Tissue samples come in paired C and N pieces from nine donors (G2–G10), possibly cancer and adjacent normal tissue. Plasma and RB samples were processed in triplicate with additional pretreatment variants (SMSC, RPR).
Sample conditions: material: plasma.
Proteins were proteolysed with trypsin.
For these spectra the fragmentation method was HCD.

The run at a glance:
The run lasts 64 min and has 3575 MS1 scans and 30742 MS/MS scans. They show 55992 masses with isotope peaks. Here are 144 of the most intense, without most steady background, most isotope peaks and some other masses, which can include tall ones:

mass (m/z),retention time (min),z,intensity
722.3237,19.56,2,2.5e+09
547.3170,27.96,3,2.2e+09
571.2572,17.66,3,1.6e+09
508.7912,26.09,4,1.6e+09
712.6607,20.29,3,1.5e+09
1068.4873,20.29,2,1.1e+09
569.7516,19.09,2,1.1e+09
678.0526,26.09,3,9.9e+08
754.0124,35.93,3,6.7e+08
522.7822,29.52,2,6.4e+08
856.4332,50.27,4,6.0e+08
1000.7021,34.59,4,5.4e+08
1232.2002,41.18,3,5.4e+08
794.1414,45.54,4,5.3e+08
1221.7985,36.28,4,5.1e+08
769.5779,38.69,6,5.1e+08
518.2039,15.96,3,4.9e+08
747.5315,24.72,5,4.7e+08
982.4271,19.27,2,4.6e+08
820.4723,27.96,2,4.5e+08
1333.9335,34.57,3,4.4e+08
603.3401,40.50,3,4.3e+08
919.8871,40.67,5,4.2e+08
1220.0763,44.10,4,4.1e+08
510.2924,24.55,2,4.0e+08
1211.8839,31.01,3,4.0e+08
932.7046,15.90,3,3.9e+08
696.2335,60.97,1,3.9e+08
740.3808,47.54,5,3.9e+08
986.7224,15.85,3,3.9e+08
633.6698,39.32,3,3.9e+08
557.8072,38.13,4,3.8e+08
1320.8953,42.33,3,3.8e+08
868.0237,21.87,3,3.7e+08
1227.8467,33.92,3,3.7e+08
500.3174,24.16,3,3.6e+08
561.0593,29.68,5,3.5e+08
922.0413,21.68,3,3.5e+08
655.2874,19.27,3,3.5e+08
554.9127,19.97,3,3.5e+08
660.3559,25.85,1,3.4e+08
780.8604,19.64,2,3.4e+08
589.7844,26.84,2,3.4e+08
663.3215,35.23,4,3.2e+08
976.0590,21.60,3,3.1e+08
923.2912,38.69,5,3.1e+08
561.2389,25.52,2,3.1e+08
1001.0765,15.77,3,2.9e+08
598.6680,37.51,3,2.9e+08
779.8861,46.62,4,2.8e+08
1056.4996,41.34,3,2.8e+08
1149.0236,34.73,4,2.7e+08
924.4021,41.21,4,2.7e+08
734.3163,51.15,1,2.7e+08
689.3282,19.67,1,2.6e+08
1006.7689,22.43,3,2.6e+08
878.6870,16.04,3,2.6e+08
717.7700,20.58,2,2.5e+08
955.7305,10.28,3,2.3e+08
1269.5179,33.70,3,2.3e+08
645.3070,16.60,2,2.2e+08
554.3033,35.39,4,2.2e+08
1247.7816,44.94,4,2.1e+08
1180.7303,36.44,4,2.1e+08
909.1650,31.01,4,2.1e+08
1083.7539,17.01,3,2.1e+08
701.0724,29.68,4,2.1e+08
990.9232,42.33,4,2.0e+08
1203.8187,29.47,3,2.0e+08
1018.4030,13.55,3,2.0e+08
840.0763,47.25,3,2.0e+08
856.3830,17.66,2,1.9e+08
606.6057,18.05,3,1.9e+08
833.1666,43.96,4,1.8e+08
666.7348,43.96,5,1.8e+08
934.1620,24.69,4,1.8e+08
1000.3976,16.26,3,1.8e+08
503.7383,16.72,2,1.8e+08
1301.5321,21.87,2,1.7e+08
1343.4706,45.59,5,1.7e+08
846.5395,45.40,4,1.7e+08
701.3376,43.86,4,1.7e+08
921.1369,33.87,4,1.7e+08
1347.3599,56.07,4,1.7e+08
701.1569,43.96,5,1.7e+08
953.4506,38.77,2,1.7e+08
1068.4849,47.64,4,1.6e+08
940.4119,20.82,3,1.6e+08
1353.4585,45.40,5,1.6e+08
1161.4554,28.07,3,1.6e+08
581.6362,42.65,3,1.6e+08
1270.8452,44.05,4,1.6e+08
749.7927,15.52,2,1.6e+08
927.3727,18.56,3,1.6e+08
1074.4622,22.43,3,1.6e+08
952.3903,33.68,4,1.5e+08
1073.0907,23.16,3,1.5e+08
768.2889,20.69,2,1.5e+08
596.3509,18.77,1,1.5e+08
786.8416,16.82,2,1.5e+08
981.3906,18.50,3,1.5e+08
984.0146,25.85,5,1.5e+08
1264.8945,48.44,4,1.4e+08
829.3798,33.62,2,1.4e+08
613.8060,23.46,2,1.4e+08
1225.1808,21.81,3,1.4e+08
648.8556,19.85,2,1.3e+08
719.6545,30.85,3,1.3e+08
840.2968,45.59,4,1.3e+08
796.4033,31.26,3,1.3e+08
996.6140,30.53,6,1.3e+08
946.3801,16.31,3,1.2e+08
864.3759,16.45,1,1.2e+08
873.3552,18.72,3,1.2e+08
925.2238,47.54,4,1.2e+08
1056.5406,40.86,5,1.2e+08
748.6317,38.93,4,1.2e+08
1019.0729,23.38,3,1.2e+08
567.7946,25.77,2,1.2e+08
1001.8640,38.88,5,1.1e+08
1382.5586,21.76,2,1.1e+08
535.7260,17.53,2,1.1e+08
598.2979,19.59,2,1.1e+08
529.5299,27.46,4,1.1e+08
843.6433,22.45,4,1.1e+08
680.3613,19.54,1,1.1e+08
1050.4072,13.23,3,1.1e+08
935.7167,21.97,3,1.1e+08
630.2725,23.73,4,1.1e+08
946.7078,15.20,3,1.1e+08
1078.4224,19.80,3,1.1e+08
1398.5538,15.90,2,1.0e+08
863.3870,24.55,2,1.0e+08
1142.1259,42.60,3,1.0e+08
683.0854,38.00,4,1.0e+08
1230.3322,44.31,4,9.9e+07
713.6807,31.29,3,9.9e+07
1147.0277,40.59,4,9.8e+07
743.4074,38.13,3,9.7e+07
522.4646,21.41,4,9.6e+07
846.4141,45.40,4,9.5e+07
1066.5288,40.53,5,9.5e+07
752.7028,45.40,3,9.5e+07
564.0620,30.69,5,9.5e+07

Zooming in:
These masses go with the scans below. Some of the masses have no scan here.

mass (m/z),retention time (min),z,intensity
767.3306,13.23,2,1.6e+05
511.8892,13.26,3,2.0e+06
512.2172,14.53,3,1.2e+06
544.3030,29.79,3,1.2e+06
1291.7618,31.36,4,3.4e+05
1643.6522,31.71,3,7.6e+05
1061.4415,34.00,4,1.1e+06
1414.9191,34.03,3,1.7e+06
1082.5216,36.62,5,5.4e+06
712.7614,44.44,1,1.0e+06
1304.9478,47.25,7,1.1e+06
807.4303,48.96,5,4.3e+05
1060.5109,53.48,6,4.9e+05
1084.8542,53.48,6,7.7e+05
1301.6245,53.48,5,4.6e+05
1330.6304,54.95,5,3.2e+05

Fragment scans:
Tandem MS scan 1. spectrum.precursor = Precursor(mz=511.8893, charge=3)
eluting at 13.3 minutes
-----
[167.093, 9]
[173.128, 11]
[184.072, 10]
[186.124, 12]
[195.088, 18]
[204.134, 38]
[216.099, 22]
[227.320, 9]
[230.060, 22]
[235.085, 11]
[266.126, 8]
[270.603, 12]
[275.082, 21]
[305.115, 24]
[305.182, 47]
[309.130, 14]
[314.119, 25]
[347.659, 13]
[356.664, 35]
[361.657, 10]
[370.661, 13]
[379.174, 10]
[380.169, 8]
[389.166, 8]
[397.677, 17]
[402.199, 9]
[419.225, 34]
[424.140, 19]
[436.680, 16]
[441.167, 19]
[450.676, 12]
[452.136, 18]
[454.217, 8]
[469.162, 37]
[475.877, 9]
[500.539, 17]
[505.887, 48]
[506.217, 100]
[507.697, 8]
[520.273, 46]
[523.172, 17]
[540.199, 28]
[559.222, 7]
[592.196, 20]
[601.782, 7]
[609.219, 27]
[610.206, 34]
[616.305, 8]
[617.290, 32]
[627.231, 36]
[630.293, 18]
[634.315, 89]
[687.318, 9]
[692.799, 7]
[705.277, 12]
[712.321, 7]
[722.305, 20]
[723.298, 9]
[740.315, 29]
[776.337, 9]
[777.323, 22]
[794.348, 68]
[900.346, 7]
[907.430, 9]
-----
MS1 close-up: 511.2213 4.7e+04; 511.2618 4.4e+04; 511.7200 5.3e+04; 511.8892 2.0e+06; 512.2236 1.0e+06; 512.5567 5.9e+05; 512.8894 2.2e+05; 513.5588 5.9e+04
Interpreted peaks:
| m/z | ion |
|---|---|
| 506.22 | prec-NH3³⁺ |
| 634.32 | y(6) |
| 794.35 | y(7) |
| 505.89 | prec-H2O³⁺ |
| 305.18 | y(3) |
| 520.27 | y(5) |
| 204.13 | y(2) |
| 469.16 | b(4) |
| 627.23 | b(6) |
| 610.21 | b(6)-NH3 |
| 419.23 | y(4) |
| 617.29 | y(6)-NH3 |
| 740.32 | b(7) |
| 540.20 | b(5) |
| 609.22 | b(6)-H2O |
| 314.12 | b(6)²⁺ |
| 305.12 | b(6)-H2O²⁺ |
| 216.10 | internal NT |
| 777.32 | y(7)-NH3 |
| 275.08 | b(2) |
| 722.31 | b(7)-H2O |
| 441.17 | a(4) |
| 452.14 | b(4)-NH3 |
| 195.09 | internal GH |
| 630.29 | y(12)²⁺ |
| 397.68 | y(7)²⁺ |
| 523.17 | b(5)-NH3 |
| 309.13 | internal NGH |
| 370.66 | b(7)²⁺ |
| 186.12 | y(2)-H2O |
| 270.60 | b(5)²⁺ |
| 450.68 | b(8)²⁺ |
| 235.09 | b(4)²⁺ |
| 361.66 | b(7)-H2O²⁺ |
| 167.09 | internal GH-CO |
| 776.34 | y(7)-H2O |
| 907.43 | y(8) |
| 687.32 | y(13)²⁺ |
| 402.20 | y(4)-NH3 |
| 389.17 | y(7)-NH3²⁺ |
| 266.13 | internal GHA |
| 380.17 | internal NGHA |
| 616.31 | y(6)-H2O |
| 507.70 | b(9)²⁺ |
| 454.22 | y(8)²⁺ |
| 712.32 | a(7) |
| 601.78 | y(11)²⁺ |
| 900.35 | b(8) |
Proposed peptide: C[+57.0215]NGHASLC[+57.0215]NTNTGK
Match probability: 0.99

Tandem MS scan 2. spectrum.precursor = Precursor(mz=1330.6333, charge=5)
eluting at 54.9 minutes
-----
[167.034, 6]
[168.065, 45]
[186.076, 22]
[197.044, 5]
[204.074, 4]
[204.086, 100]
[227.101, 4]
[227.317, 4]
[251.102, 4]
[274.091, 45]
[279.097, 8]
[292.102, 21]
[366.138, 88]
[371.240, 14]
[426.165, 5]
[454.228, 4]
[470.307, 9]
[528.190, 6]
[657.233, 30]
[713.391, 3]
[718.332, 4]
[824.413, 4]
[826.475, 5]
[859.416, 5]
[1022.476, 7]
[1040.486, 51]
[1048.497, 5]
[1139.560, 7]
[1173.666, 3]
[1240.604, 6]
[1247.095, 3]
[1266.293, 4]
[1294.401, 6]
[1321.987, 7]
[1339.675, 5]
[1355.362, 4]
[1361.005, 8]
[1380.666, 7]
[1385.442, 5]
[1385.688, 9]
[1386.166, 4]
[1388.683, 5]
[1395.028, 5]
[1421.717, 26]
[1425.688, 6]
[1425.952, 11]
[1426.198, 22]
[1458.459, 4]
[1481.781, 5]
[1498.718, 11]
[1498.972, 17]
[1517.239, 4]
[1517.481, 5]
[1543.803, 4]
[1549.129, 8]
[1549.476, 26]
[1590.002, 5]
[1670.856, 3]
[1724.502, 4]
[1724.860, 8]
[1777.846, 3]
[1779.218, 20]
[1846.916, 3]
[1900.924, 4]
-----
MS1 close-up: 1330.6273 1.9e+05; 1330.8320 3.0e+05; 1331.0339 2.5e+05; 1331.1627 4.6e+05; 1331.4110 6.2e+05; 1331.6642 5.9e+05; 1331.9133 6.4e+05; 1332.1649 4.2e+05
Interpreted peaks: no assignments
Proposed peptide: not identified

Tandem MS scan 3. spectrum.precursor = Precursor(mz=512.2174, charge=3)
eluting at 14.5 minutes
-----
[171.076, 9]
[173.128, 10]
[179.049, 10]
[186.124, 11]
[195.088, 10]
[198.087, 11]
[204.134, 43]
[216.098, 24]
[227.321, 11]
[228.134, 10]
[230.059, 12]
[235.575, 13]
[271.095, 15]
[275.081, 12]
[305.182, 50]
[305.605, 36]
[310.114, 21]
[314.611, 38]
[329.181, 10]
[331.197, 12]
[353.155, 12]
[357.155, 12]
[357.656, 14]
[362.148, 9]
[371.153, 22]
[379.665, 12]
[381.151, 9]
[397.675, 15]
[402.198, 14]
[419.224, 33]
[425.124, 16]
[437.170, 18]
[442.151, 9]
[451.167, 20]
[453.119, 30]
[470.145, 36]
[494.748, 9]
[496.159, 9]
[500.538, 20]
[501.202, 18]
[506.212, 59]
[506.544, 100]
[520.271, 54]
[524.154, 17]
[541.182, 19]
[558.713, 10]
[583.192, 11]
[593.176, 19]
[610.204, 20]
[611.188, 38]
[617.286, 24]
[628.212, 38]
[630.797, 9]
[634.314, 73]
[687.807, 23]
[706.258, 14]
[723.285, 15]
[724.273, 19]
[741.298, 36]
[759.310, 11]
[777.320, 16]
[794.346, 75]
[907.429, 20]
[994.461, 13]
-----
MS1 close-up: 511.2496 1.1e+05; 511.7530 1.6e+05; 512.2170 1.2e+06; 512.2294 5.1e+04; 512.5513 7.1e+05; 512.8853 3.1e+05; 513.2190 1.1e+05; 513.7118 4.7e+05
Against scan 1, the neutral mass is about 0.98 Da heavier. Shared peaks include scan 1's y(2), y(3), y(4), y(5), y(6), y(7), y(7)²⁺ and y(8). Moved by the same mass, divided by the ion's charge: that scan's b(4) to 470.15, b(4)²⁺ to 235.58, b(5) to 541.18, b(5)²⁺ to 271.10, b(6) to 628.21.
Interpreted peaks:
| m/z | ion |
|---|---|
| 506.54 | prec-NH3³⁺ |
| 794.35 | y(7) |
| 634.31 | y(6) |
| 506.21 | prec-H2O³⁺ |
| 520.27 | y(5) |
| 305.18 | y(3) |
| 204.13 | y(2) |
| 628.21 | b(6) |
| 611.19 | b(6)-NH3 |
| 314.61 | b(6)²⁺ |
| 741.30 | b(7) |
| 470.15 | b(4) |
| 305.61 | b(6)-H2O²⁺ |
| 419.22 | y(4) |
| 453.12 | b(4)-NH3 |
| 216.10 | internal NT |
| 617.29 | y(6)-NH3 |
| 687.81 | y(13)²⁺ |
| 371.15 | b(7)²⁺ |
| 310.11 | internal N[+0.9840]GH |
| 451.17 | b(8)²⁺ |
| 610.20 | b(6)-H2O |
| 907.43 | y(8) |
| 541.18 | b(5) |
| 724.27 | b(7)-NH3 |
| 524.15 | b(5)-NH3 |
| 777.32 | y(7)-NH3 |
| 397.68 | y(7)²⁺ |
| 271.10 | b(5)²⁺ |
| 723.29 | b(7)-H2O |
| 402.20 | y(4)-NH3 |
| 994.46 | y(9) |
| 235.58 | b(4)²⁺ |
| 275.08 | internal C[+57.0215]N |
| 353.16 | internal GHAS |
| 198.09 | internal NT-H2O |
| 186.12 | y(2)-H2O |
| 195.09 | internal GH |
| 558.71 | b(10)²⁺ |
| 362.15 | b(7)-H2O²⁺ |
| 442.15 | a(4) |
| 381.15 | internal N[+0.9840]GHA |
Proposed peptide: C[+57.0215]N[+0.9840]GHASLC[+57.0215]NTNTGK
Match probability: 0.80

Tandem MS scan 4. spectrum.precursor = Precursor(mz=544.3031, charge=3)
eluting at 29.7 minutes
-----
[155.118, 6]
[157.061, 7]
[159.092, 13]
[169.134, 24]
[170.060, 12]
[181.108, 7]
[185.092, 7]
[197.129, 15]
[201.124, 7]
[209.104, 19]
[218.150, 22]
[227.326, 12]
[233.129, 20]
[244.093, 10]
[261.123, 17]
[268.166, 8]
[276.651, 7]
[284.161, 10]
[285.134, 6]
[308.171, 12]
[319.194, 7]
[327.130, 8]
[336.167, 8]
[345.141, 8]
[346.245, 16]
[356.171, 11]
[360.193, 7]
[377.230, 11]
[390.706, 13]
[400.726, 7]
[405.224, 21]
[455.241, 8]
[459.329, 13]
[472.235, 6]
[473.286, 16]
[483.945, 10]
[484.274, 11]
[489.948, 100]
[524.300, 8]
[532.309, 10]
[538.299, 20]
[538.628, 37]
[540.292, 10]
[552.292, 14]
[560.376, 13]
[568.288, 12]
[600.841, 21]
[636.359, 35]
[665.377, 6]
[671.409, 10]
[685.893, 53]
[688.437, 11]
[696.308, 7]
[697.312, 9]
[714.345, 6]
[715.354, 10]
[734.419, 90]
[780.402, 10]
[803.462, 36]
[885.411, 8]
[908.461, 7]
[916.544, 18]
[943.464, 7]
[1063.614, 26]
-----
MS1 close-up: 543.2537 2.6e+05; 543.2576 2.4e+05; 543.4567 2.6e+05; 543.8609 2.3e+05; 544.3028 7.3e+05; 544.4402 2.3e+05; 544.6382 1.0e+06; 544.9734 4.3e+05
Interpreted peaks:
| m/z | ion |
|---|---|
| 489.95 | y(13)³⁺ |
| 734.42 | y(13)²⁺ |
| 685.89 | y(12)²⁺ |
| 538.63 | prec-NH3³⁺ |
| 803.46 | y(7) |
| 636.36 | y(11)²⁺ |
| 1063.61 | y(9) |
| 169.13 | internal PV-CO |
| 218.15 | y(2) |
| 405.22 | internal PVAH |
| 600.84 | y(10)²⁺ |
| 233.13 | a(2) |
| 538.30 | prec-H2O³⁺ |
| 209.10 | internal AH |
| 916.54 | y(8) |
| 261.12 | b(2) |
| 346.25 | y(3) |
| 197.13 | internal PV |
| 552.29 | internal PVAHF |
| 459.33 | y(4) |
| 560.38 | y(5) |
| 308.17 | internal VAH |
| 568.29 | b(5) |
| 688.44 | y(6) |
| 356.17 | internal AHF |
| 532.31 | y(9)²⁺ |
| 244.09 | internal DQ |
| 671.41 | y(6)-NH3 |
| 540.29 | a(5) |
| 715.35 | b(6) |
| 327.13 | internal DQT-H2O |
| 268.17 | internal PVA |
| 345.14 | internal DQT |
| 455.24 | internal VAHF |
| 201.12 | y(2)-NH3 |
| 181.11 | internal AH-CO |
| 943.46 | b(8) |
| 360.19 | b(3) |
| 285.13 | internal HF |
| 472.24 | b(8)²⁺ |
| 665.38 | internal PVAHFI |
Proposed peptide: YPVAHFIDQTLKAK
Match probability: 0.99

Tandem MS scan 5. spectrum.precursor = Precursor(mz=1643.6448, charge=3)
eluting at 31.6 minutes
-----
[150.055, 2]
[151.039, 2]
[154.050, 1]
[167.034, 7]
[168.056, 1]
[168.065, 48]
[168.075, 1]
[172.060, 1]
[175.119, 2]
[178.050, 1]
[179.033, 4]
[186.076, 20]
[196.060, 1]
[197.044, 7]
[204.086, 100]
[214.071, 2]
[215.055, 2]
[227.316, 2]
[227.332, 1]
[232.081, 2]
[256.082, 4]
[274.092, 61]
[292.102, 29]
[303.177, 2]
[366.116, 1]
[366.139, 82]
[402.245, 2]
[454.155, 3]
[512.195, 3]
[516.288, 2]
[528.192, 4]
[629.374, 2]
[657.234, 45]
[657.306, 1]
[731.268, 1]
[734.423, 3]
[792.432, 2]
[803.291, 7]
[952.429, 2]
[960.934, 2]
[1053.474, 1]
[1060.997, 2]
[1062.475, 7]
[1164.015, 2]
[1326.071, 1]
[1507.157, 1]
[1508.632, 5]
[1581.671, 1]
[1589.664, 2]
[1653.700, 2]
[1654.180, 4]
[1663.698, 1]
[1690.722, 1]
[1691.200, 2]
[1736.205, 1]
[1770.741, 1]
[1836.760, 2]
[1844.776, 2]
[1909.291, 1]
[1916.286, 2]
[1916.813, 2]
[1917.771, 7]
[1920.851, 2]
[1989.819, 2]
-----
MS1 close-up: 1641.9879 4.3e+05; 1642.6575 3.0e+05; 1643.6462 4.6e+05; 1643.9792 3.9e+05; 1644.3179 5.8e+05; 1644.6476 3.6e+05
Interpreted peaks: no assignments
Proposed peptide: none found

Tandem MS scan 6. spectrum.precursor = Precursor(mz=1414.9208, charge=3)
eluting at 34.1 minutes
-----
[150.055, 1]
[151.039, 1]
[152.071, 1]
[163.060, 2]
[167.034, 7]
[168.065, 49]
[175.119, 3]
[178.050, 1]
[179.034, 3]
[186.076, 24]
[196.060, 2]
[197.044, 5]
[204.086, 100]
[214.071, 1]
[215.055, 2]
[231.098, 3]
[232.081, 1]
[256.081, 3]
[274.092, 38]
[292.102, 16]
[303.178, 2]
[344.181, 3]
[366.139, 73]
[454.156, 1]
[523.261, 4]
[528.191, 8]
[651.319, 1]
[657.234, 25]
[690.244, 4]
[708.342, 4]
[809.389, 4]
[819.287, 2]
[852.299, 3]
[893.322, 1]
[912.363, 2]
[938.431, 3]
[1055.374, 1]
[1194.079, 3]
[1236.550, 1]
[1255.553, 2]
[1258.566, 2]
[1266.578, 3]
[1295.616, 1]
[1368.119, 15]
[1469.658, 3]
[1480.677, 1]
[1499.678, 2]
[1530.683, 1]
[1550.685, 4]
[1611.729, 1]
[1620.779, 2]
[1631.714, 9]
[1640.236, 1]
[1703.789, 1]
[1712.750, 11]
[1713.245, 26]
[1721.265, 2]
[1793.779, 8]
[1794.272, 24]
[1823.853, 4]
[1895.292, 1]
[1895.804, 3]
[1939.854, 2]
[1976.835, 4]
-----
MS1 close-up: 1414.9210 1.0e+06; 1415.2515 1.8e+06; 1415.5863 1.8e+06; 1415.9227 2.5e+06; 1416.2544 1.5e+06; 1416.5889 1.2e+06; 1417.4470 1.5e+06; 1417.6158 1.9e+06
Interpreted peaks:
| m/z | ion |
|---|---|
| 204.09 | HexNAc oxonium |
| 366.14 | HexHexNAc oxonium |
| 168.07 | HexNAc-2H2O oxonium |
| 274.09 | NeuAc-H2O oxonium |
| 657.23 | HexHexNAcNeuAc oxonium |
| 186.08 | HexNAc-H2O oxonium |
| 292.10 | NeuAc oxonium |
| 1368.12 | Y1²⁺ |
| 1631.71 | Y4²⁺ |
| 528.19 | Hex2HexNAc oxonium |
| 523.26 | y(4) |
| 708.34 | y(6) |
| 809.39 | y(7) |
| 1550.69 | Y3²⁺ |
| 231.10 | b(2) |
| 1469.66 | Y2²⁺ |
| 1266.58 | Y0²⁺ |
| 344.18 | b(3) |
| 938.43 | y(8) |
| 175.12 | y(1) |
| 1620.78 | y(15) |
| 303.18 | y(2) |
| 1236.55 | b(12) |
| 1480.68 | b(14) |
| 651.32 | y(5) |
Proposed peptide: TELFSSSC[+57.0215]PGGIMLN[+1710.5977]ETGQGYQR
Match probability: 0.90

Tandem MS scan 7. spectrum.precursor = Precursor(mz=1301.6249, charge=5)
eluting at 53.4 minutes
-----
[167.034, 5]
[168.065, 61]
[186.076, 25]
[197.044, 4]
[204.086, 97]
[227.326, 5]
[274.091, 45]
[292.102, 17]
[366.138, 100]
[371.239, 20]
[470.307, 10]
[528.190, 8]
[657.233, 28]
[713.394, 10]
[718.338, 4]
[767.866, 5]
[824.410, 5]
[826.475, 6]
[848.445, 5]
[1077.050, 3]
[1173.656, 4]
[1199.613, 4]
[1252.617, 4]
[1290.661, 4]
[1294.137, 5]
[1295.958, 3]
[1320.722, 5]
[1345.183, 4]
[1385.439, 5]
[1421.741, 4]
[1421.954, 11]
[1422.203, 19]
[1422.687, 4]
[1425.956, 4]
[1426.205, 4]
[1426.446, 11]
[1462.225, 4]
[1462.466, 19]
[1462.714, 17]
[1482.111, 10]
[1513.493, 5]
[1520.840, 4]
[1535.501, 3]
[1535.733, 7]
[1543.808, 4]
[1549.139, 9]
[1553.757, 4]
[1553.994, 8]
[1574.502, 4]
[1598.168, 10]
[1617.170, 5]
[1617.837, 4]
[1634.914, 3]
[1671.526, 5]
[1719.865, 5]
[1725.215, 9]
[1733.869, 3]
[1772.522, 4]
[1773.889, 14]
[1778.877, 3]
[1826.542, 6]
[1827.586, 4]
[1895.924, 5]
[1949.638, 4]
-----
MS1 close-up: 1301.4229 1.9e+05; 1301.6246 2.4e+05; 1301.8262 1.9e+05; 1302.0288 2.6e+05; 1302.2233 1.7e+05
Interpreted peaks:
| m/z | ion |
|---|---|
| 366.14 | HexHexNAc oxonium |
| 204.09 | HexNAc oxonium |
| 168.07 | HexNAc-2H2O oxonium |
| 186.08 | HexNAc-H2O oxonium |
| 371.24 | y(3) |
| 713.39 | y(6) |
| 470.31 | y(4) |
| 1549.14 | Y1³⁺ |
| 528.19 | Hex2HexNAc oxonium |
| 826.48 | y(7) |
| 767.87 | b(14)²⁺ |
| 824.41 | b(15)²⁺ |
| 1320.72 | y(11) |
| 718.34 | b(13)²⁺ |
| 1173.66 | y(10) |
| 1520.84 | y(13) |
| 1290.66 | b(23)²⁺ |
| 1778.88 | Y5³⁺ |
Proposed peptide: SNHVSRTEVSSNHVLIYLDKVSNQTLSLFFTVLQDVPVR carrying about 2061 Da of N-glycan of unsettled composition, taking the precursor as the M+1 isotope peak
Match probability: 0.90

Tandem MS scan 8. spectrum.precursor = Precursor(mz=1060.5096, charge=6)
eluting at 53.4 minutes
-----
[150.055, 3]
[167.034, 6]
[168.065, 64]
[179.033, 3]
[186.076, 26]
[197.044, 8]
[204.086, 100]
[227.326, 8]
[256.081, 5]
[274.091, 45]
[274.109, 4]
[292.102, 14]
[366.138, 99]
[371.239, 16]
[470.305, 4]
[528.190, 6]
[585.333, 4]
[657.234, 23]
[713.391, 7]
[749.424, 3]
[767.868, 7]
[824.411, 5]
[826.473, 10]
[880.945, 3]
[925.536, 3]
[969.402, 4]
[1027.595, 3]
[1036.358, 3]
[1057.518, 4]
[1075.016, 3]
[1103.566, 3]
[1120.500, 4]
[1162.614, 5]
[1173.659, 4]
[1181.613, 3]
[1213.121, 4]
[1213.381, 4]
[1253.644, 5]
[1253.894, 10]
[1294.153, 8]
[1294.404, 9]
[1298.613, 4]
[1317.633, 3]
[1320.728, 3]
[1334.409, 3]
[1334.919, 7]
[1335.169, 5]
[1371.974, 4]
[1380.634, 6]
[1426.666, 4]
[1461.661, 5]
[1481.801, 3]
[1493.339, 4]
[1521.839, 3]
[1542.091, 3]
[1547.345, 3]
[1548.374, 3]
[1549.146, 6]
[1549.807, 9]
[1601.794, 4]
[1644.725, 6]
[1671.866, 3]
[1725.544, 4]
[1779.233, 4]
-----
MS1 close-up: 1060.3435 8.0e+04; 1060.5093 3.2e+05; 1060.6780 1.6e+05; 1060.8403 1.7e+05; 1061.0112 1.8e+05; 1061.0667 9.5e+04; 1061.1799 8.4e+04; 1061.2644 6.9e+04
Interpreted peaks:
| m/z | ion |
|---|---|
| 204.09 | HexNAc oxonium |
| 366.14 | HexHexNAc oxonium |
| 168.07 | HexNAc-2H2O oxonium |
| 274.09 | NeuAc-H2O oxonium |
| 186.08 | HexNAc-H2O oxonium |
| 657.23 | HexHexNAcNeuAc oxonium |
| 371.24 | y(3) |
| 292.10 | NeuAc oxonium |
| 826.47 | y(7) |
| 713.39 | y(6) |
| 767.87 | b(14)²⁺ |
| 1549.15 | Y1³⁺ |
| 528.19 | Hex2HexNAc oxonium |
| 824.41 | b(15)²⁺ |
| 585.33 | y(5) |
| 1173.66 | y(10) |
| 470.31 | y(4) |
| 1298.61 | b(12) |
| 1334.41 | Y5⁴⁺ |
| 1320.73 | y(11) |
| 1181.61 | b(21)-NH3²⁺ |
| 880.95 | b(16)²⁺ |
| 925.54 | y(8) |
Proposed peptide: SNHVSRTEVSSNHVLIYLDKVSN[+1913.6770]QTLSLFFTVLQDVPVR via the M+2 peak
Match probability: 0.90

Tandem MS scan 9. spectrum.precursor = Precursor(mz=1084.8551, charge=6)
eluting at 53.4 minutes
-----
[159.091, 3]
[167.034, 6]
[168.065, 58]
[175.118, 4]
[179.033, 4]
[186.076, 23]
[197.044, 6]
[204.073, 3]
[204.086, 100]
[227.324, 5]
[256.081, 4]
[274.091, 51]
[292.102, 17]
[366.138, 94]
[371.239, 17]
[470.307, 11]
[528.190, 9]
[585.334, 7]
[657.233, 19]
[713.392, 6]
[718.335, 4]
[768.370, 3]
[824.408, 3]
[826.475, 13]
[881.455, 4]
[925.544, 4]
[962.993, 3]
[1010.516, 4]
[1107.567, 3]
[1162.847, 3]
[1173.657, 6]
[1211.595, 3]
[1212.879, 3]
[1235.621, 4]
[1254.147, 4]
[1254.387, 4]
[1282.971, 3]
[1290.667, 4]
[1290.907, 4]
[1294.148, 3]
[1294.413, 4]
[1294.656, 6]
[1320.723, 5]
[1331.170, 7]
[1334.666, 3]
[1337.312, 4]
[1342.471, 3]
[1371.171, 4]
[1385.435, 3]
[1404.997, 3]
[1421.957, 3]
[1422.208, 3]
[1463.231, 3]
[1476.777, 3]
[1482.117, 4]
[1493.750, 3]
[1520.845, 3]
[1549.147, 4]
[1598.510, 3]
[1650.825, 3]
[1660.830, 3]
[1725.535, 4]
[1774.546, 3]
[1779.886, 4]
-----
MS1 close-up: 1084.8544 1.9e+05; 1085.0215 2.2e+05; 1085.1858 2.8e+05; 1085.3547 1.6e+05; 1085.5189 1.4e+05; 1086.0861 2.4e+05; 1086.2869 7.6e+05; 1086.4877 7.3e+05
Interpreted peaks:
| m/z | ion |
|---|---|
| 204.09 | HexNAc oxonium |
| 366.14 | HexHexNAc oxonium |
| 168.07 | HexNAc-2H2O oxonium |
| 186.08 | HexNAc-H2O oxonium |
| 371.24 | y(3) |
| 826.48 | y(7) |
| 470.31 | y(4) |
| 528.19 | Hex2HexNAc oxonium |
| 585.33 | y(5) |
| 1173.66 | y(10) |
| 713.39 | y(6) |
| 1320.72 | y(11) |
| 718.34 | b(13)²⁺ |
| 1549.15 | Y1³⁺ |
| 175.12 | y(1) |
| 925.54 | y(8) |
| 1290.67 | b(23)²⁺ |
| 1520.85 | y(13) |
| 1212.88 | Y2⁴⁺ |
| 824.41 | b(15)²⁺ |
Proposed peptide: SNHVSRTEVSSNHVLIYLDKVSNQTLSLFFTVLQDVPVR with an N-glycan of about 2061 Da, composition not settled, taking the precursor as the M+1 isotope peak
Match probability: 0.90

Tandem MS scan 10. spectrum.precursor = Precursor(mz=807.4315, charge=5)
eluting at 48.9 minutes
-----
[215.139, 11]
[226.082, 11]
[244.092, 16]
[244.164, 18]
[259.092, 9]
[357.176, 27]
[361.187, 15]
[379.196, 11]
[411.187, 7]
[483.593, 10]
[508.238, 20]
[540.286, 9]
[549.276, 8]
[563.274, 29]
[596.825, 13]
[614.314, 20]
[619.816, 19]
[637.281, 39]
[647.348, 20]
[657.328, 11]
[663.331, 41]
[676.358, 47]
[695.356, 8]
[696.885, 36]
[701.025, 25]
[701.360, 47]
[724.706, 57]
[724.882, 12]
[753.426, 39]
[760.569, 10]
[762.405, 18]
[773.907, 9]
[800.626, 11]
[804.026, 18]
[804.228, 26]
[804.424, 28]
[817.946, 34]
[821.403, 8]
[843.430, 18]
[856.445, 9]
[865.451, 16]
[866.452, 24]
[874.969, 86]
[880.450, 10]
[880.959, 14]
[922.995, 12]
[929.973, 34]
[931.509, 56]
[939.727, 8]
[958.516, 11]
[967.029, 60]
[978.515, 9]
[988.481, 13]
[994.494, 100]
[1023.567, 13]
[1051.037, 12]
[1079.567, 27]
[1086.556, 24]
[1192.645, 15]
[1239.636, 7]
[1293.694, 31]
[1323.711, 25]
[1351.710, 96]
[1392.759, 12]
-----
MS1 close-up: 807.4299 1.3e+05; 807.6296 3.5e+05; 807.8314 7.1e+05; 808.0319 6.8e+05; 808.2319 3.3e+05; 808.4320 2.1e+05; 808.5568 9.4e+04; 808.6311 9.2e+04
Interpreted peaks:
| m/z | ion |
|---|---|
| 994.49 | b(18)²⁺ |
| 1351.71 | b(12) |
| 874.97 | y(16)²⁺ |
| 967.03 | y(18)²⁺ |
| 724.71 | b(20)³⁺ |
| 931.51 | y(17)²⁺ |
| 676.36 | b(12)²⁺ |
| 701.36 | b(19)³⁺ isotope |
| 637.28 | internal PPPSEE |
| 753.43 | y(14)²⁺ |
| 696.89 | y(13)²⁺ |
| 817.95 | y(15)²⁺ |
| 929.97 | b(17)²⁺ |
| 1293.69 | y(12) |
| 563.27 | b(10)²⁺ |
| 804.42 | prec-NH3⁵⁺ 2nd isotope |
| 1079.57 | y(10) |
| 357.18 | internal LNE |
| 804.23 | prec-NH3⁵⁺ isotope |
| 701.03 | b(19)³⁺ |
| 1323.71 | a(12) |
| 866.45 | y(16)-NH3²⁺ |
| 1086.56 | b(20)²⁺ |
| 647.35 | y(12)²⁺ |
| 508.24 | internal PPPSE |
| 619.82 | b(11)²⁺ |
| 244.16 | y(2) |
| 804.03 | prec-NH3⁵⁺ |
| 843.43 | b(23)³⁺ |
| 762.41 | b(21)³⁺ |
| 865.45 | b(16)²⁺ |
| 244.09 | internal NE |
| 1192.65 | y(11) |
| 1023.57 | y(19)²⁺ |
| 988.48 | b(9) |
| 596.83 | y(11)²⁺ |
| 1392.76 | y(13) |
| 1051.04 | b(19)²⁺ |
| 724.88 | b(13)²⁺ |
| 923.00 | y(17)-NH3²⁺ |
| 379.20 | internal PPPS |
| 215.14 | internal TL |
| 226.08 | internal NE-H2O |
| 958.52 | y(18)-NH3²⁺ |
| 483.59 | b(13)³⁺ |
| 856.45 | b(16)-H2O²⁺ |
| 978.52 | y(9) |
| 259.09 | internal EE |
| 540.29 | y(10)²⁺ |
| 411.19 | internal PPSE |
Proposed peptide: SGNTFRPEVHLLPPPSEELALNELVTLTCLARGFSPK
Match probability: 0.99

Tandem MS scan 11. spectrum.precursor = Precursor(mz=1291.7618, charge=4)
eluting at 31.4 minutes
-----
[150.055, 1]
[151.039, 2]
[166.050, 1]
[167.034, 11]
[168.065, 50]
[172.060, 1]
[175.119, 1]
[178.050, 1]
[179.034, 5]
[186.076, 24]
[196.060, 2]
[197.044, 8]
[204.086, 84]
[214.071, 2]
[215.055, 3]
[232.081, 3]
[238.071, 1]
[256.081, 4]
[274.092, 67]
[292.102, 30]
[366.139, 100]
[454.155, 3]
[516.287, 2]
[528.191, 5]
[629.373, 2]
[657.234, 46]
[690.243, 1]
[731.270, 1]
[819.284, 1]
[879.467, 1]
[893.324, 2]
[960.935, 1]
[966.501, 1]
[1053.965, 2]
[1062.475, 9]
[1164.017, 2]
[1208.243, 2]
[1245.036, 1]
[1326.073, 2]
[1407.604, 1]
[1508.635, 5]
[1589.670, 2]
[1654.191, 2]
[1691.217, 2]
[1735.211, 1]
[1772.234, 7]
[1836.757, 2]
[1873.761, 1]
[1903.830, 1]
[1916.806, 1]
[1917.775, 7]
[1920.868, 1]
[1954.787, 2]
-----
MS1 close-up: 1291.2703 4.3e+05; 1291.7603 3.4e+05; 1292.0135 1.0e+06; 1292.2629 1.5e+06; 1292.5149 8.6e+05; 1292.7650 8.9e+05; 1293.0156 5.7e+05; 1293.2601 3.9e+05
Interpreted peaks:
| m/z | ion |
|---|---|
| 366.14 | HexHexNAc oxonium |
| 204.09 | HexNAc oxonium |
| 274.09 | NeuAc-H2O oxonium |
| 168.07 | HexNAc-2H2O oxonium |
| 657.23 | HexHexNAcNeuAc oxonium |
| 292.10 | NeuAc oxonium |
| 186.08 | HexNAc-H2O oxonium |
| 1062.48 | Y1²⁺ |
| 528.19 | Hex2HexNAc oxonium |
| 1326.07 | Y4²⁺ |
| 516.29 | y(4) |
| 1164.02 | Y2²⁺ |
| 629.37 | y(5) |
| 1245.04 | Y3²⁺ |
| 966.50 | y(8) |
| 1920.87 | Y0 |
| 175.12 | y(1) |
| 960.94 | Y0²⁺ |
| 879.47 | y(7) |
Proposed peptide: QNQC[+57.0215]FYNSSYLNVQR with an N-glycan of about 3243 Da, composition not settled
Match probability: 0.90

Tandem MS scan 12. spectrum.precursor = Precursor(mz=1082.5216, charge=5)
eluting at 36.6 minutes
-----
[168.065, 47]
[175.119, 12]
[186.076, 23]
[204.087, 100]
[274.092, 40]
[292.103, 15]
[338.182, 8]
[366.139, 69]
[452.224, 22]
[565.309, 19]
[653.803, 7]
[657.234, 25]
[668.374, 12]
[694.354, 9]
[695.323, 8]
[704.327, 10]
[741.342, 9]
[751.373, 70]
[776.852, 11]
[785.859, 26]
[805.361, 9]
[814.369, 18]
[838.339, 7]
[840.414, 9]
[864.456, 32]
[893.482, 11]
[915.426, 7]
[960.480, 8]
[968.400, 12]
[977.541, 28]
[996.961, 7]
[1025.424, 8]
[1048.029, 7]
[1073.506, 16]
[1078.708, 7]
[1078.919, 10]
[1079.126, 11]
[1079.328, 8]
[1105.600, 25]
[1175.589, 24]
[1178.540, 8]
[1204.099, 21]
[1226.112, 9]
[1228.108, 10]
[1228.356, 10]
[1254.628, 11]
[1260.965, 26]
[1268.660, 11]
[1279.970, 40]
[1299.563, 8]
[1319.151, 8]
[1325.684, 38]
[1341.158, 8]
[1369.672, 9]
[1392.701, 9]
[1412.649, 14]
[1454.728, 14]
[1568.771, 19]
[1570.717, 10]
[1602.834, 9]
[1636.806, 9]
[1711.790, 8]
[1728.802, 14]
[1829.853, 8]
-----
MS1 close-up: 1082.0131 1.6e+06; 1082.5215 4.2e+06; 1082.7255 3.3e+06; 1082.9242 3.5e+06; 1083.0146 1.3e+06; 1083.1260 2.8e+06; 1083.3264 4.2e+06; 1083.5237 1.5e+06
Interpreted peaks: no assignments
Proposed peptide: unidentified
Part of the spectrum fits: AVYTC[+57.0215]NEGYQLLGEINYR, 2+, precursor 1082.01. Ions: y(1) 175.12, y(2) 338.18, y(3) 452.22, y(4) 565.31, y(5) 694.35, y(6) 751.37, b(7) 838.34, y(7) 864.46, y(8) 977.54, y(9) 1105.60, y(10) 1268.66, b(11) 1299.56, y(11) 1325.68, b(12) 1412.65, y(12) 1454.73, y(13) 1568.77, b(15) 1711.79, y(14) 1728.80, y(15) 1829.85

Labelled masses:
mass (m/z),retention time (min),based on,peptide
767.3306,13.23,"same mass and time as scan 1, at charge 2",C[+57.0215]NGHASLC[+57.0215]NTNTGK
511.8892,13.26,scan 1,C[+57.0215]NGHASLC[+57.0215]NTNTGK
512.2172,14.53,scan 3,C[+57.0215]N[+0.9840]GHASLC[+57.0215]NTNTGK (uncertain)
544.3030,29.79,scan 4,YPVAHFIDQTLKAK
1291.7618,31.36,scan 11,QNQC[+57.0215]FYNSSYLNVQR plus an N-glycan near 3243 Da; its composition is open
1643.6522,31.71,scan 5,unknown
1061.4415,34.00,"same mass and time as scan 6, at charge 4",TELFSSSC[+57.0215]PGGIMLN[+1710.5977]ETGQGYQR
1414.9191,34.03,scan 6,TELFSSSC[+57.0215]PGGIMLN[+1710.5977]ETGQGYQR
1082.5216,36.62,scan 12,unknown
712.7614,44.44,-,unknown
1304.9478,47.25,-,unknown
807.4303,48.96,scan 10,SGNTFRPEVHLLPPPSEELALNELVTLTCLARGFSPK
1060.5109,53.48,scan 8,SNHVSRTEVSSNHVLIYLDKVSN[+1913.6770]QTLSLFFTVLQDVPVR via the M+2 peak
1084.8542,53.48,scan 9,"SNHVSRTEVSSNHVLIYLDKVSNQTLSLFFTVLQDVPVR with an N-glycan of about 2061 Da, composition not settled, taking the precursor as the M+1 isotope peak"
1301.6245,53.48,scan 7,"SNHVSRTEVSSNHVLIYLDKVSNQTLSLFFTVLQDVPVR carrying about 2061 Da of N-glycan of unsettled composition, taking the precursor as the M+1 isotope peak"
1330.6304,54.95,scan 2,unknown